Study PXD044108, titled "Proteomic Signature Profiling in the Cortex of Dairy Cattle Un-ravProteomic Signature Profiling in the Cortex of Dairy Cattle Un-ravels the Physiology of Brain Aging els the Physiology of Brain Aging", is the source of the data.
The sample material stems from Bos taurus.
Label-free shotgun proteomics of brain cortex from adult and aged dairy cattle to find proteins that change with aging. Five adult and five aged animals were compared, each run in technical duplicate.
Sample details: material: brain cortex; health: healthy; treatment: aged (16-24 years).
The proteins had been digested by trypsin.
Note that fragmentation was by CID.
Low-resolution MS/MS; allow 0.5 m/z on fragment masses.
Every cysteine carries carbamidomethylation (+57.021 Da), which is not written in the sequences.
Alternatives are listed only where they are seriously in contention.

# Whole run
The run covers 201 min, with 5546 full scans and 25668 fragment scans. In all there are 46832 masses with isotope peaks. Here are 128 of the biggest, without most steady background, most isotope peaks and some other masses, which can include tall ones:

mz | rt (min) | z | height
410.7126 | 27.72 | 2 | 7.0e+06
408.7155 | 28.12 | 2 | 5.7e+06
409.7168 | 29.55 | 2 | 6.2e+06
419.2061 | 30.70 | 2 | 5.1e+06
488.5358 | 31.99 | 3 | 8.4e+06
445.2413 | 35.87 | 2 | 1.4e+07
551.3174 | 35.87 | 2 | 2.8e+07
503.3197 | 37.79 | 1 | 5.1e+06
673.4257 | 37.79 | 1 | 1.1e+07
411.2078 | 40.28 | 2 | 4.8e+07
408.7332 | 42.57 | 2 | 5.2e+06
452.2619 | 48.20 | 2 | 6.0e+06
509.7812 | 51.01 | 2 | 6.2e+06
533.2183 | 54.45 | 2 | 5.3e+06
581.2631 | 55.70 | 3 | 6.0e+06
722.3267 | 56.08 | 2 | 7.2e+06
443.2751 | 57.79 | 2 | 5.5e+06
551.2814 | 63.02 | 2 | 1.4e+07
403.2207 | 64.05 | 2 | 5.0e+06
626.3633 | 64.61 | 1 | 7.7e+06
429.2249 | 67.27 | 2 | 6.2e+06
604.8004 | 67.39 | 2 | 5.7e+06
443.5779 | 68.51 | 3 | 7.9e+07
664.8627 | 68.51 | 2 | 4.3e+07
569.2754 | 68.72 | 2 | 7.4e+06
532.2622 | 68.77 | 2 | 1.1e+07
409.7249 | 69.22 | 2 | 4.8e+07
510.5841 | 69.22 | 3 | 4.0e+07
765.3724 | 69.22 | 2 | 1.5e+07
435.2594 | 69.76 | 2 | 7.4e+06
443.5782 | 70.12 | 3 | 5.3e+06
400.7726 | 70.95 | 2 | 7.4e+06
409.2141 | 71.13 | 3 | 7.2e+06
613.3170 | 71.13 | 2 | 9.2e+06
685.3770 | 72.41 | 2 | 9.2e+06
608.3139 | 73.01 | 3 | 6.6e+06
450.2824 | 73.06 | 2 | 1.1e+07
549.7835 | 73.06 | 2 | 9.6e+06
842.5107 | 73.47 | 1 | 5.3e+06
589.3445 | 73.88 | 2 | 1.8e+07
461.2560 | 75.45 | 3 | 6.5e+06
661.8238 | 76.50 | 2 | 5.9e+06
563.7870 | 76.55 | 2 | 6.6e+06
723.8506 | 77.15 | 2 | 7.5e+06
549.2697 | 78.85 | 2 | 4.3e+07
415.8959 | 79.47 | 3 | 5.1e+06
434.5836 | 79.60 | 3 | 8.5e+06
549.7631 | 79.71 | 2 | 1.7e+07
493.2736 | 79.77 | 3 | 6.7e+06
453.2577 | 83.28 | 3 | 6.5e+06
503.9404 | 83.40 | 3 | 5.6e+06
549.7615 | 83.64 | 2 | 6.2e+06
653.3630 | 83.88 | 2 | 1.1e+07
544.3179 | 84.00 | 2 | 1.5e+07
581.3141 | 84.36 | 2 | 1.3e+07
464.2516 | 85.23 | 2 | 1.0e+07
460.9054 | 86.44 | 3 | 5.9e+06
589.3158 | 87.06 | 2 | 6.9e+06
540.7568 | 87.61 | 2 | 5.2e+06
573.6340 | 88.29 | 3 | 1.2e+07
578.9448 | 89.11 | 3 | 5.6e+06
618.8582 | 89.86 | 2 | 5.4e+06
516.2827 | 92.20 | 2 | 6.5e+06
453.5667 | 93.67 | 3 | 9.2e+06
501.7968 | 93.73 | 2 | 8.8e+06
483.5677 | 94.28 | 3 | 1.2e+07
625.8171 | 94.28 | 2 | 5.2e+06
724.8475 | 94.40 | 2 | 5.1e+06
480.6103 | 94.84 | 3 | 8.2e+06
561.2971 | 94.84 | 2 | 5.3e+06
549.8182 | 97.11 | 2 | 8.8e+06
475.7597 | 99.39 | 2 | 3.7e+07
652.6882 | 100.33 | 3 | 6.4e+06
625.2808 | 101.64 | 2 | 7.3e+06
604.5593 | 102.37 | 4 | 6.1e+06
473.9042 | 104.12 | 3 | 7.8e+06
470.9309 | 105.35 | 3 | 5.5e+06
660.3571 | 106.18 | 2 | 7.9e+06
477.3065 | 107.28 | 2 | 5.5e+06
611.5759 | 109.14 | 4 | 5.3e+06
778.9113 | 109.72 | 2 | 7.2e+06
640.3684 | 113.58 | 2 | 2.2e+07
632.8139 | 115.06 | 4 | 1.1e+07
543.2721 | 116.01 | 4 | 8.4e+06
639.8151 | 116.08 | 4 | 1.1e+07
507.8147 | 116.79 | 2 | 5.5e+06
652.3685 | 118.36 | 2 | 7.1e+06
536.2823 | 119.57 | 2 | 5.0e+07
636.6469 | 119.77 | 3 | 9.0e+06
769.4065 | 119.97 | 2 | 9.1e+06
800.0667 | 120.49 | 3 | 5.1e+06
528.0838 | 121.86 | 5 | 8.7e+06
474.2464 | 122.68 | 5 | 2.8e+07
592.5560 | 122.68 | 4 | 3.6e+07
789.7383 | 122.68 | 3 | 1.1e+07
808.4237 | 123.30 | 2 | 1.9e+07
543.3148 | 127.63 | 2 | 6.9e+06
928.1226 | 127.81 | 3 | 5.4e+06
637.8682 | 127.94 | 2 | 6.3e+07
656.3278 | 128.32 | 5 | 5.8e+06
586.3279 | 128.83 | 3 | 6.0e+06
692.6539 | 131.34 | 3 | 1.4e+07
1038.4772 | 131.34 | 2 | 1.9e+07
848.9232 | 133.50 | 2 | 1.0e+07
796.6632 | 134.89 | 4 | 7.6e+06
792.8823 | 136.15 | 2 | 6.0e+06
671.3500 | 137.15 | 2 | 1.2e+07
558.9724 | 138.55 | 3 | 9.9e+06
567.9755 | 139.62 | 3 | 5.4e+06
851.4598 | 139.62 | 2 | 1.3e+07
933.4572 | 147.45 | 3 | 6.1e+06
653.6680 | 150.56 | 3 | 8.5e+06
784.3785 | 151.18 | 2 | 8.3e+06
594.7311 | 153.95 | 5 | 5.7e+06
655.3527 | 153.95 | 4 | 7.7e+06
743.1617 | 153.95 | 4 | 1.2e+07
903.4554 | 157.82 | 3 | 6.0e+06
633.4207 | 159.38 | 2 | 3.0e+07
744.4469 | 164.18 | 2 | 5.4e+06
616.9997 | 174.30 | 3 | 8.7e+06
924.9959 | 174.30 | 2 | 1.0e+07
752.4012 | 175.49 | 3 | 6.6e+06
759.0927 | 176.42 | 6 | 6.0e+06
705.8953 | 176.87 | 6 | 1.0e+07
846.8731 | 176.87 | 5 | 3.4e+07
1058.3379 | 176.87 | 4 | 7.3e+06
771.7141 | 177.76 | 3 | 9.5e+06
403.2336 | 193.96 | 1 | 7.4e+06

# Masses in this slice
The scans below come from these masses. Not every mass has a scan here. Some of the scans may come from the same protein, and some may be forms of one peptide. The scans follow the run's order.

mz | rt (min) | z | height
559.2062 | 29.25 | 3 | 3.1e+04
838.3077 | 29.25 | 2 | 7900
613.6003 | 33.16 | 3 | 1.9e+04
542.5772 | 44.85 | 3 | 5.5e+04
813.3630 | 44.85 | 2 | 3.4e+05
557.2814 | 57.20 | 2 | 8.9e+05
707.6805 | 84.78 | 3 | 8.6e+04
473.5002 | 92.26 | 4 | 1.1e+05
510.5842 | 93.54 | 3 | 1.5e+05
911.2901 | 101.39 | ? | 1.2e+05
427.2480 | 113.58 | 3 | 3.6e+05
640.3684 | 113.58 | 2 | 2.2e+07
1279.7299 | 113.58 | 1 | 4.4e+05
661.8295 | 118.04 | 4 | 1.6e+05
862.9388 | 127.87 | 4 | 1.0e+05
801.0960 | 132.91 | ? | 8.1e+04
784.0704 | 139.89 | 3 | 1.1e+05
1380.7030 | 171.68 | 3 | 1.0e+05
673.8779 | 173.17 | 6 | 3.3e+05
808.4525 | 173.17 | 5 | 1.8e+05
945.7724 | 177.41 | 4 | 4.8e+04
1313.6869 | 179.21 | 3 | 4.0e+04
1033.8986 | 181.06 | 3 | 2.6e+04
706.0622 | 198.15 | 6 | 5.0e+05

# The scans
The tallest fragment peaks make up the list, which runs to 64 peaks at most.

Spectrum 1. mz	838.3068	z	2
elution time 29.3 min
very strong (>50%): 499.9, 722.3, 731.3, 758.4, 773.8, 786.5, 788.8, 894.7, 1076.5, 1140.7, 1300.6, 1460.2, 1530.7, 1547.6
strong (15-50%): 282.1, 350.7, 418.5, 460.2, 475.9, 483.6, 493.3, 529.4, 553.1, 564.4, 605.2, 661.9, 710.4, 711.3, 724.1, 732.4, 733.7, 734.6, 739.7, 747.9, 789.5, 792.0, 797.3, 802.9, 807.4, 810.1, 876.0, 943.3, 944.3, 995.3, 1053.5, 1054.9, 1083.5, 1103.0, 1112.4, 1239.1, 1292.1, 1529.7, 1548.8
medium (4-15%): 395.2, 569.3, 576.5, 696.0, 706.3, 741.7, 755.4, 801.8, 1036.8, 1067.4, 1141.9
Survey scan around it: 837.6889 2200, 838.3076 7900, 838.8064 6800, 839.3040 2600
Top candidate: KSCCSCCPAECEK
Probability correct: 99%
Source protein: Metallothionein-3 (MT3, P37359)
Ion assignments: y12 1547.6; y9 1140.7; y10 1300.6; b7 943.3; y12 isotope 1548.8; y8 1053.5; b12 1529.7; b5-H2O 605.2; b7 isotope 944.3; a9 1083.5; a6 755.4

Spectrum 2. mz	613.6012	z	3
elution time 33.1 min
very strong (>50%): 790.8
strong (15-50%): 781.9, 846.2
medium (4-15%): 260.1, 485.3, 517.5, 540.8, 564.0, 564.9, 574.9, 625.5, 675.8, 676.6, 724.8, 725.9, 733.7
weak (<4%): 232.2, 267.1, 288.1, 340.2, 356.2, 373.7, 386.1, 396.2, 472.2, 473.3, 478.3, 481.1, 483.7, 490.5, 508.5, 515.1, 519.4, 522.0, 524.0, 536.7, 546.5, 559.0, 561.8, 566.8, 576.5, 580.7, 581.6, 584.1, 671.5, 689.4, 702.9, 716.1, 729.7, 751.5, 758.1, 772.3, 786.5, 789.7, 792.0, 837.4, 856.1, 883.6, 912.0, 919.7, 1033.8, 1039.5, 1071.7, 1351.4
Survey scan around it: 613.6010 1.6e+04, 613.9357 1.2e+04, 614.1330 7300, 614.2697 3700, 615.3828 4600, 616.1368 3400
Top candidate: MQNDTTDNETAEKEGR
Probability correct: 99%
Source protein: L-caldesmon (Q8HYY3)
Ion assignments: y14++ 790.8; y15-NH3++ 846.2; y12++ or b12++ 675.8; y15-H2O+++ 564.0; y11++ 625.5; y9++ 517.5; y10++ 574.9; b2 260.1; y6 689.4; b3-H2O 356.2

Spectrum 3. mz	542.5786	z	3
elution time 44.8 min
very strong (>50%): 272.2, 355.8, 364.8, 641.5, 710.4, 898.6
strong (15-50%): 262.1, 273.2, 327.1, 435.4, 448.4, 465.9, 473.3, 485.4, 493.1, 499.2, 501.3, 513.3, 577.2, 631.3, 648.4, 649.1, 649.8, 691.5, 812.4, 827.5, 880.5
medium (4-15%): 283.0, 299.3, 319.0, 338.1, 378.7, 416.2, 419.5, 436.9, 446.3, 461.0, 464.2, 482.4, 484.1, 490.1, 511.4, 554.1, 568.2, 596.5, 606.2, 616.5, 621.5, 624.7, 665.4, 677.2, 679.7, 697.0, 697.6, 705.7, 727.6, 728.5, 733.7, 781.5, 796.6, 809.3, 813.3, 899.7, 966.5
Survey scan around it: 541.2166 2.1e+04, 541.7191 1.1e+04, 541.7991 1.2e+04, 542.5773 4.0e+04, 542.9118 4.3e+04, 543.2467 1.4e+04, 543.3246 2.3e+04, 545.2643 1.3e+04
Top candidate: GPGDGAEEGGAPTGGPGSR
Probability correct: 99%
Source protein: Cell cycle exit and neuronal differentiation 1 (CEND1, Q08DC9)
Ion assignments: b11 898.6; y8++ 364.8; b10 827.5; y5 473.3; b4 327.1; y7 631.3; y2 262.1; b11 isotope 899.7; b15++ 606.2; y4 416.2

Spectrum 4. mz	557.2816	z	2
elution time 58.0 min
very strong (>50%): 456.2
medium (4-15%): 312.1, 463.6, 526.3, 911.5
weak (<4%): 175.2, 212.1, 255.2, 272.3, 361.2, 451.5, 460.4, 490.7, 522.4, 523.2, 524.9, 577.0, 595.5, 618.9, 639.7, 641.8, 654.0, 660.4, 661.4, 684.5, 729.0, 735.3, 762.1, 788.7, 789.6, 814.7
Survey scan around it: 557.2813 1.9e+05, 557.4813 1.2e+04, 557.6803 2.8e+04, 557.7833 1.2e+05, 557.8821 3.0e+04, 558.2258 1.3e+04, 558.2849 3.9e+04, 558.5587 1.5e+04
Top candidate: AAEEEAGPLAR
Probability correct: 35%
Runners-up: SLCVSTPGHR - 10%
Source protein: DNA-dependent protein kinase catalytic subunit (PRKDC, E1BLB6), if the peptide is right
Ion assignments (first sequence): y4 456.2; a10 911.5; b3 272.3

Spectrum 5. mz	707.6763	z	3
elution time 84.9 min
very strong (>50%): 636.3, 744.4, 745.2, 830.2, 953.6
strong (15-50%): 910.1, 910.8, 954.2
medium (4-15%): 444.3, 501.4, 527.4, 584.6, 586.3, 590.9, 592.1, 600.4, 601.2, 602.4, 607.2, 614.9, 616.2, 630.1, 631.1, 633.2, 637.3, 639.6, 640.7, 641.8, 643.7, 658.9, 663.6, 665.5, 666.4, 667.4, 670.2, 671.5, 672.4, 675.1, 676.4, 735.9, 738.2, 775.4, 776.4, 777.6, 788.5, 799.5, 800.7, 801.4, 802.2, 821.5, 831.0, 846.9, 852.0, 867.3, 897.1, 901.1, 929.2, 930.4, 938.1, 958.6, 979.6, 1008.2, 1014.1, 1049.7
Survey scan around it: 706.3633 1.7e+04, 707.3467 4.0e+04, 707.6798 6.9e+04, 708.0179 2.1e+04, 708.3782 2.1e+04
Top candidate: DVSCGNPPQVENAIIHNQK via the M+1 peak
Probability correct: 40%
Runners-up: DVSCGNPPQVENAIIHN[Deamidated]QK - 20%; DVSCGNPPQVENAIIHNQ[Deamidated]K - 15%
Source protein: Complement factor H (CFH, Q28085), if the peptide is right
Ion assignments (first sequence): y13++ 744.4; y15++ 830.2; y17+++ 636.3; y17++ 953.6; y16++ 910.1; y14++ 801.4; y17-H2O+++ 630.1; b11++ 592.1; b6 633.2

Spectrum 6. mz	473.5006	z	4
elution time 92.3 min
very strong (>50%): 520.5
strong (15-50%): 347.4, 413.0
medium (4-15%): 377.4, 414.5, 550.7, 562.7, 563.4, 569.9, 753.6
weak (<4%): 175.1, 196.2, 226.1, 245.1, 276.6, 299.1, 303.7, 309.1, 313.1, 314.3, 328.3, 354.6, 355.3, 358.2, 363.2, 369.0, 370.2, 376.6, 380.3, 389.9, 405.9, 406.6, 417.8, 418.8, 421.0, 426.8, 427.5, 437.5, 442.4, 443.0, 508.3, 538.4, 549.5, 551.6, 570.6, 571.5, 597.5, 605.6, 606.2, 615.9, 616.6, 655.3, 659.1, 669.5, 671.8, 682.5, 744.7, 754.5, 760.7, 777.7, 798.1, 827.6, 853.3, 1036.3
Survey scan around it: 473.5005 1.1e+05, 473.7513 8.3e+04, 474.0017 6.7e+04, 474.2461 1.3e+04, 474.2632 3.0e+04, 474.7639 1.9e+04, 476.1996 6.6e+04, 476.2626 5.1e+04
Top candidate: GFGHIGIAVPDVHGACKR
Probability correct: 90%
Source protein: Lactoylglutathione lyase (GLO1, A4FUZ1)
Ion assignments: y9++ 520.5; y9+++ 347.4; y16+++ 563.4; y10++ 569.9; b8++ 377.4; b8 753.6; y11++ 605.6; b9++ 426.8; b8 isotope 754.5

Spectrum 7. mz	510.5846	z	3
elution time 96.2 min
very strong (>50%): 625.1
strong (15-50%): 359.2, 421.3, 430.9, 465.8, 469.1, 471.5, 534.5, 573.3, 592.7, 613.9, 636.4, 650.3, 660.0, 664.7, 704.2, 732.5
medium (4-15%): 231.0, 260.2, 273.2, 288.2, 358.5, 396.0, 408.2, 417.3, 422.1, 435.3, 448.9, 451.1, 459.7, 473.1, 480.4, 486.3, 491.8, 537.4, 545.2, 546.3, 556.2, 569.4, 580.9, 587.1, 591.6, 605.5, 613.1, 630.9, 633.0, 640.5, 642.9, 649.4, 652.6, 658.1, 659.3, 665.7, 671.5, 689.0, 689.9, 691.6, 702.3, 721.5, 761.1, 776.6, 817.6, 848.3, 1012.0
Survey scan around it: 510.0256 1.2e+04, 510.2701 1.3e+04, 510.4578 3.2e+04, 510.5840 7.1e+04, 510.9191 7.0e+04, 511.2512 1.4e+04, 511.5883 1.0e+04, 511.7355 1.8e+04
Top candidate: no confident match

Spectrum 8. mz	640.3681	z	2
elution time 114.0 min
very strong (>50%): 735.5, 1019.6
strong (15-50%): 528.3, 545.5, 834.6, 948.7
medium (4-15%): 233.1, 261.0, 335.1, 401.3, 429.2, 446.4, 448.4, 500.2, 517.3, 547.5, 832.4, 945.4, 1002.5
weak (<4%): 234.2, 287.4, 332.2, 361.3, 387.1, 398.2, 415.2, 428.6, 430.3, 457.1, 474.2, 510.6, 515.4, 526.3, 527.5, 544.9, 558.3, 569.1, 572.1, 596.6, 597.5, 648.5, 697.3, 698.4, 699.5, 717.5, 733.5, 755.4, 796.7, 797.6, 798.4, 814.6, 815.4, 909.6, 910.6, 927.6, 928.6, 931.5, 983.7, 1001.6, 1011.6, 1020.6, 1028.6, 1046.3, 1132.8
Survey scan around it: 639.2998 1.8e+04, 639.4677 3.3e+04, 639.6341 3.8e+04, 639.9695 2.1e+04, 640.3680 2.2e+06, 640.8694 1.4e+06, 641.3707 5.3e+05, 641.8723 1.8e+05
Top candidate: FLANVSTVLTSK
Probability correct: 99%
Source protein: Hemoglobin subunit alpha (HBA, P01966) (or a close relative)
Ion assignments: y7 735.5; y10 1019.6; y9 948.7; b5-NH3 528.3; y8 834.6; b5 545.5; b2 261.0; y4 448.4; a2 233.1; y3 335.1; y5 547.5; b9 945.4; b8 832.4; y10-NH3 1002.5; b4 446.4; b4-NH3 429.2; a5 517.3; b9-NH3 928.6; b3 332.2; y7-H2O 717.5; b8-NH3 815.4; b5-H2O 527.5; b8-H2O 814.6; b7 733.5; y10++ 510.6; y11 1132.8; y10 isotope 1020.6

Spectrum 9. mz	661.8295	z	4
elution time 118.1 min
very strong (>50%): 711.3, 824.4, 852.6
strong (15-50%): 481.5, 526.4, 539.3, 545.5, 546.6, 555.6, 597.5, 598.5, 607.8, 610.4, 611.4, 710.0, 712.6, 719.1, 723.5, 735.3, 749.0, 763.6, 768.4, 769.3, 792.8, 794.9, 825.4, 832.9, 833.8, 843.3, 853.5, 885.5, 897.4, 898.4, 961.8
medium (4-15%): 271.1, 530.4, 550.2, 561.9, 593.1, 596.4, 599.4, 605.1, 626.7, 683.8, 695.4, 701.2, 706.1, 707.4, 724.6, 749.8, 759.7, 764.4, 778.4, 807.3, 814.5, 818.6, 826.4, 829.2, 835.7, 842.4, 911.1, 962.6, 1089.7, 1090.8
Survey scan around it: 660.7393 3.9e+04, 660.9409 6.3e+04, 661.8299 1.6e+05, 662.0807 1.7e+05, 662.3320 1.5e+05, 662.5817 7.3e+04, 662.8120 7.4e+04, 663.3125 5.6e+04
Top candidate: NRPGNALEKEVESMGAHLNAYSTR
Probability correct: 99%
Source protein: Cytochrome b-c1 complex subunit 1, mitochondrial (UQCRC1, P31800)
Ion assignments: y6 711.3; y7 824.4; b8 852.6; y17++ or y8 961.8; b7 723.5; y16+++ 598.5; b10++ 555.6; y7 isotope 825.4; b6 610.4; y13++ 719.1; y15++ 832.9; b8 isotope 853.5; y14++ 768.4; y5 597.5; y16++ 897.4; y4 526.4; y8++ 481.5; b5 539.3; y10++ 545.5; b15++ 807.3; b17++ 911.1; b11++ 605.1; b7 isotope 724.6; y10 1089.7; b2 271.1

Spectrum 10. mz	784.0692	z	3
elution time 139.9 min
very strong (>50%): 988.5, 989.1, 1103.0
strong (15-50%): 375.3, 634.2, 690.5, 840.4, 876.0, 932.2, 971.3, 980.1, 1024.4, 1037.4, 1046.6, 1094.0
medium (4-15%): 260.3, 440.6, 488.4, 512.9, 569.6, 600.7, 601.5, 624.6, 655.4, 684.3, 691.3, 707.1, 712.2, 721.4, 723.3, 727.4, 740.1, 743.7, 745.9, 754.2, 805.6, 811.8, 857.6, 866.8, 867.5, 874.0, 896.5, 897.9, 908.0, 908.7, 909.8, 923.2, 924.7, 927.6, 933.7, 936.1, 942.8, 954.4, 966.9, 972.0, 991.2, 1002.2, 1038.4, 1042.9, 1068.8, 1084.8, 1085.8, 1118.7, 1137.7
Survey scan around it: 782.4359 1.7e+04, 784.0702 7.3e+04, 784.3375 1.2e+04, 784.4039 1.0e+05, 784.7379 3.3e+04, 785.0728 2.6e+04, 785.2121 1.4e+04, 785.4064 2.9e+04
Top candidate: N[Deamidated]GGHETDAQILELNQQLLDLK
Probability correct: 90%
Runners-up: NGGHETDAQ[Deamidated]ILELNQQLLDLK - 5%
Source protein: Microtubule-associated protein RP/EB family member 3 (MAPRE3, A0AAF6DLX7)
Ion assignments (first sequence): b18++ 988.5; b20++ 1103.0; b17++ 932.2; y7-NH3 840.4; b10 1024.4; b13++ 690.5; y3 375.3; b12++ 634.2; y9 1084.8; b17-H2O++ 923.2; b7 712.2; y5 601.5; b11++ 569.6; b11 1137.7; b10++ 512.9; y4 488.4; y7 857.6; y20+++ 745.9; y2 260.3; a7 684.3

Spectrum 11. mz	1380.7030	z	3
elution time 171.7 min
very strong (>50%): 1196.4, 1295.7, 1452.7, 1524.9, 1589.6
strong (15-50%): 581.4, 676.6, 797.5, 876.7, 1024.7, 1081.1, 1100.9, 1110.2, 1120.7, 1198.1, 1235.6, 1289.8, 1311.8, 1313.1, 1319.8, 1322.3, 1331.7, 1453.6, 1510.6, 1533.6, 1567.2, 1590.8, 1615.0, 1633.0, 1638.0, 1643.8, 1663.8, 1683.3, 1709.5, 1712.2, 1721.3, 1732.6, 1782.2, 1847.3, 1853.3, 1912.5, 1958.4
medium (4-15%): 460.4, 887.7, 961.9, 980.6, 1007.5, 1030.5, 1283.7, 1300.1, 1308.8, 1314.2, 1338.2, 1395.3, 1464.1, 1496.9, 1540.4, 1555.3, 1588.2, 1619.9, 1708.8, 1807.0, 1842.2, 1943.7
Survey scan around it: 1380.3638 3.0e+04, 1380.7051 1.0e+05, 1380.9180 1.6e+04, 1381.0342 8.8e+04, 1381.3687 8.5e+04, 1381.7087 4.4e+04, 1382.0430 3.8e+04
Top candidate: AALPSHVVTMLDNFPTN[Deamidated]LHPMSQLSAAVTALNSESTFAR
Probability correct: 35%
Runners-up: AALPSHVVTMLDN[Deamidated]FPTNLHPMSQLSAAVTALNSESTFAR - 30%; AALPSHVVTMLDNFPTNLHPMSQ[Deamidated]LSAAVTALNSESTFAR - 15%; AALPSHVVTMLDNFPTNLHPMSQLSAAVTALNSESTFAR via the M+1 peak - 10%
Source protein: Citrate synthase, mitochondrial (CS, Q29RK1)
Ion assignments (first sequence): y15 1524.9; y11 1196.4; y12 1295.7; y31++ 1683.3; b11 1120.7; b12 1235.6; y29++ 1567.2; y30++ 1633.0; y9 1024.7; y16 1638.0; y5 581.4; b9 876.7; b13-H2O 1331.7; y7 797.5; y28++ 1510.6; b7 676.6; b10 or y9-NH3 1007.5; b19++ 1030.5; b14 1496.9; b24++ 1308.8; y16-H2O 1619.9; y34-H2O++ 1842.2; b28-H2O++ 1464.1

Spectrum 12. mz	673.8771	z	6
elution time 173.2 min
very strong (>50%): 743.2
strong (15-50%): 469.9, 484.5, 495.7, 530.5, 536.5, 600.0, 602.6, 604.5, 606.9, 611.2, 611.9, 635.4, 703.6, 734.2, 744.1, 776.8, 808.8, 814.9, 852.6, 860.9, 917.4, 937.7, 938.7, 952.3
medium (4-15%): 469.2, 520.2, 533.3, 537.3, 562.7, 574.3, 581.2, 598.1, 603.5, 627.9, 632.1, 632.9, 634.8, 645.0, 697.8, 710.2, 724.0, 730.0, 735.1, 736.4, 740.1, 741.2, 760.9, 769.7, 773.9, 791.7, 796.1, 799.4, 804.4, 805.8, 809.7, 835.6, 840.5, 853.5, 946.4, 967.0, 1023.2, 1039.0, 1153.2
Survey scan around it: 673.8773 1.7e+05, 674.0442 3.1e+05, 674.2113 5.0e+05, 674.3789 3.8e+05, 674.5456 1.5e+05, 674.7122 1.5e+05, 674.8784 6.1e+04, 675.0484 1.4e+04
Top candidate: LRVDPVNFKLLSHSLLVTLASHLPSDFTPAVHASLDK
Probability correct: 90%
Source protein: Hemoglobin subunit alpha (HBA, P01966) (or a close relative)
Ion assignments: y14++ 743.2; y9 937.7; b22+++ 814.9; b26+++ 952.3; y9 isotope 938.7; y8 840.5; y5 533.3; b5 581.2

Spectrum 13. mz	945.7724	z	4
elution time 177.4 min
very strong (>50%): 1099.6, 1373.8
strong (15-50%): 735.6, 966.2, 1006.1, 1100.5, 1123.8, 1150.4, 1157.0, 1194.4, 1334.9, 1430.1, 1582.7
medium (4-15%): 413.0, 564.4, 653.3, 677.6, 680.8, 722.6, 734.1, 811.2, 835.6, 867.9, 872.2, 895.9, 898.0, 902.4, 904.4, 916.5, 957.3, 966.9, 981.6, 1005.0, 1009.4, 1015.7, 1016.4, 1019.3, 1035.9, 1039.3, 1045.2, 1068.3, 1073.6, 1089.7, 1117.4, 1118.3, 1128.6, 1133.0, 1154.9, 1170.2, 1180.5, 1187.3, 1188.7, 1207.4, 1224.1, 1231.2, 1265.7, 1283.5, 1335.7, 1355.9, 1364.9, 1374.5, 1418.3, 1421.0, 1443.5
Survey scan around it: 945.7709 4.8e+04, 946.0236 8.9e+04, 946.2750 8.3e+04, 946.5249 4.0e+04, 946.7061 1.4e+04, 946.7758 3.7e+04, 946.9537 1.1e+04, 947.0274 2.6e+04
Top candidate: SLLVTLASHLPSDFTPAVHASLDKFLANVSTVLTSK
Probability correct: 90%
Source protein: Hemoglobin subunit alpha (HBA, P01966) (or a close relative)
Ion assignments: y21++ 1099.6; y34+++ 1194.4; y7 735.6; y22++ 1150.4; y18++ 966.2; b13 1334.9; y27++ 1430.1; b13 isotope 1335.7; b10 1035.9; y19++ 1015.7; y23++ 1224.1; b23++ 1187.3; b11 or y11 1133.0

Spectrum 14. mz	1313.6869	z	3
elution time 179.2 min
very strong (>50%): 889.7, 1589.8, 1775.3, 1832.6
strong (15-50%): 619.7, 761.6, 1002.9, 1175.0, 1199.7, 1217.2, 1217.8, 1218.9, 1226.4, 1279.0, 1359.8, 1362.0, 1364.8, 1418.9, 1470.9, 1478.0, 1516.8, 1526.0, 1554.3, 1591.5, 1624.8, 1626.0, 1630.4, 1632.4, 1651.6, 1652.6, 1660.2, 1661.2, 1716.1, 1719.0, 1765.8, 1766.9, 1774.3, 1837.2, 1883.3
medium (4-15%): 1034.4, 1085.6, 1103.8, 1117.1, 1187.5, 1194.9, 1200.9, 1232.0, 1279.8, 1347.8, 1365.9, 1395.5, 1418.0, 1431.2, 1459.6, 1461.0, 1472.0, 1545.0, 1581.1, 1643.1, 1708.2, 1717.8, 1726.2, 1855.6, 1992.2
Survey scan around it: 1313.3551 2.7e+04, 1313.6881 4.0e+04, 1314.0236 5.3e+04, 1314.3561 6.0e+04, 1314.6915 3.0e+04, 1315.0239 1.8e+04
Top candidate: FEAPEALFQ[Deamidated]PHLINVEGVGVAELLFNTIQAADIDTR
Probability correct: 60%
Runners-up: FEAPEALFQPHLIN[Deamidated]VEGVGVAELLFNTIQAADIDTR - 15%
Source protein: Actin-related protein 2 (ACTR2, A7MB62), if the peptide is right
Ion assignments (first sequence): b33++ 1775.3; b29++ 1589.8; y8 889.7; b31++ 1661.2; y11 1217.8; b26++ 1418.9; y7 761.6; y5 619.7; y11 isotope 1218.9; y9 1002.9; b28++ 1526.0; y12 1364.8; b25++ 1362.0; y13 1478.0; y29++ 1591.5; b16 1837.2; b35++ 1883.3; y12 isotope 1365.9; b29-H2O++ or a14 1581.1; b15 1708.2; y10 1103.8; b23++ 1232.0; y12-NH3 1347.8

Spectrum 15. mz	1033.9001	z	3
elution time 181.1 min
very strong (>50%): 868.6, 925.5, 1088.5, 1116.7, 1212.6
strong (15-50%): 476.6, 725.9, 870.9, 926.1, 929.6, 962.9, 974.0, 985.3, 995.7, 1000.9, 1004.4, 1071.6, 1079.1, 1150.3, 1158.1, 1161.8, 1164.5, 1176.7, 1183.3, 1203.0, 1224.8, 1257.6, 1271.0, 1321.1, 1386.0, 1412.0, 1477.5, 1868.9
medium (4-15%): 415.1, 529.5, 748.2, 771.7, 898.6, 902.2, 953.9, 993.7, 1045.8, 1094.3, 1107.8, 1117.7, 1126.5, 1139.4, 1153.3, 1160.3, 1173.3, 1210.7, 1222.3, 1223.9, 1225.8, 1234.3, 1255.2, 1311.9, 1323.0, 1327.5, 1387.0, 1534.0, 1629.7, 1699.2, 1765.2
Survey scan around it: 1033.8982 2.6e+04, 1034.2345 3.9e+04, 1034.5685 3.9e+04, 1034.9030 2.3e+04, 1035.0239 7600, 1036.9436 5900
Top candidate: SYLLSLPMGDVPIDGMSVADLGPVVLSLLK
Probability correct: 90%
Source protein: NmrA-like family domain-containing protein 1 (NMRAL1, Q0VCN1)
Ion assignments: y9 925.5; y8 868.6; y24++ 1212.6; b21++ 1088.5; b22++ 1116.7; b29++ 1477.5; b11 1176.7; y19++ 962.9; b26++ 1321.1; y12 1224.8; b18-H2O++ 929.6; b21-H2O++ 1079.1; b19++ 974.0; b28-H2O++ 1412.0; b22-H2O++ 1107.8; y12 isotope 1225.8; y7 or y15++ 771.7; b25-H2O++ 1255.2; b26-H2O++ 1311.9

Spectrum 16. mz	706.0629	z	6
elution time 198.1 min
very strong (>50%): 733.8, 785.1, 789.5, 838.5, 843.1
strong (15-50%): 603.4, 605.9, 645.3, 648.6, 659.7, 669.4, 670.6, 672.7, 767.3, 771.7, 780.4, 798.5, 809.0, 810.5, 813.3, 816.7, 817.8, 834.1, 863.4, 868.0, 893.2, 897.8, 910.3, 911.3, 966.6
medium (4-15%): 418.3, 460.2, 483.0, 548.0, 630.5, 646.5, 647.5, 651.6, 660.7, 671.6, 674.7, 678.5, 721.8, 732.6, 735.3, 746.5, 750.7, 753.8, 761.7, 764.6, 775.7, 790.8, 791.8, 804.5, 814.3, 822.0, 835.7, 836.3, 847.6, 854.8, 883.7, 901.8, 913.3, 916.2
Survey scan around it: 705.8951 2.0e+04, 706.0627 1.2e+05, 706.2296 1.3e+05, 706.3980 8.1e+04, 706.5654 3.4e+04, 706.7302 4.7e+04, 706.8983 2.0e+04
Top candidate: LLSHSLLVTLASHLPSDFTPAVHASLDKFLANVSTVLTSK via the M+1 peak
Probability correct: 70%
Runners-up: LLSHSLLVTLASHLPSDFTPAVHASLDKFLAN[Deamidated]VSTVLTSK - 5%
Source protein: Hemoglobin subunit alpha (HBA, P01966) (or a close relative), if the peptide is right
Ion assignments (first sequence): y21+++ 733.8; b17++ 893.2; b8 863.4; y6 648.6; b7 764.6; y7 735.3; b7-H2O 746.5; b9++ 483.0

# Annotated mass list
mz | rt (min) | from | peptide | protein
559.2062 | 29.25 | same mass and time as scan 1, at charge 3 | KSCCSCCPAECEK | MT3
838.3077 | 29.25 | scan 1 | KSCCSCCPAECEK | MT3
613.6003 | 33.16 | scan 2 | MQNDTTDNETAEKEGR | L-caldesmon (Q8HYY3)
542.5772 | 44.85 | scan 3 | GPGDGAEEGGAPTGGPGSR | CEND1
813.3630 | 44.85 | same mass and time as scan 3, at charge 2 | GPGDGAEEGGAPTGGPGSR | CEND1
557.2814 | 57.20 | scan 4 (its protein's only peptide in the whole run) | AAEEEAGPLAR (only a guess) | PRKDC, if the peptide is right (rests on one peptide)
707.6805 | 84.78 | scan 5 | DVSCGNPPQVENAIIHNQK via the M+1 peak (only a guess) | CFH, if the peptide is right
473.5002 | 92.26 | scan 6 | GFGHIGIAVPDVHGACKR | GLO1
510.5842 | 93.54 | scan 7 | unknown | -
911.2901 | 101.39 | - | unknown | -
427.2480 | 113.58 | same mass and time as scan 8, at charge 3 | FLANVSTVLTSK | HBA (or a close relative)
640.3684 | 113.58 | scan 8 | FLANVSTVLTSK | HBA (or a close relative)
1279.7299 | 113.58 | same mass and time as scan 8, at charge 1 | FLANVSTVLTSK | HBA (or a close relative)
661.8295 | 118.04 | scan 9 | NRPGNALEKEVESMGAHLNAYSTR | UQCRC1
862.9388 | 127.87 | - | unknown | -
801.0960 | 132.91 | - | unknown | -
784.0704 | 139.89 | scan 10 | N[Deamidated]GGHETDAQILELNQQLLDLK (site uncertain) | MAPRE3
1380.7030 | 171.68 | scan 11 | AALPSHVVTMLDNFPTN[Deamidated]LHPMSQLSAAVTALNSESTFAR (modification uncertain) | CS
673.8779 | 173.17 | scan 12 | LRVDPVNFKLLSHSLLVTLASHLPSDFTPAVHASLDK | HBA (or a close relative)
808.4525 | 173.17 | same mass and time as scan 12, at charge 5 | LRVDPVNFKLLSHSLLVTLASHLPSDFTPAVHASLDK | HBA (or a close relative)
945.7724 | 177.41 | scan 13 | SLLVTLASHLPSDFTPAVHASLDKFLANVSTVLTSK | HBA (or a close relative)
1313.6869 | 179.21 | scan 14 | FEAPEALFQ[Deamidated]PHLINVEGVGVAELLFNTIQAADIDTR (uncertain) | ACTR2, if the peptide is right
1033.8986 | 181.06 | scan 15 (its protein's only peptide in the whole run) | SYLLSLPMGDVPIDGMSVADLGPVVLSLLK | NMRAL1 (rests on one peptide)
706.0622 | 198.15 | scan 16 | LLSHSLLVTLASHLPSDFTPAVHASLDKFLANVSTVLTSK via the M+1 peak (uncertain) | HBA (or a close relative), if the peptide is right

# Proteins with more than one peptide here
- Scans 8, 12 and 13: 3 peptides of Hemoglobin subunit alpha (HBA, P01966). These scans cover residues 92-140 of its 142 residues. Scan 16 may belong here too.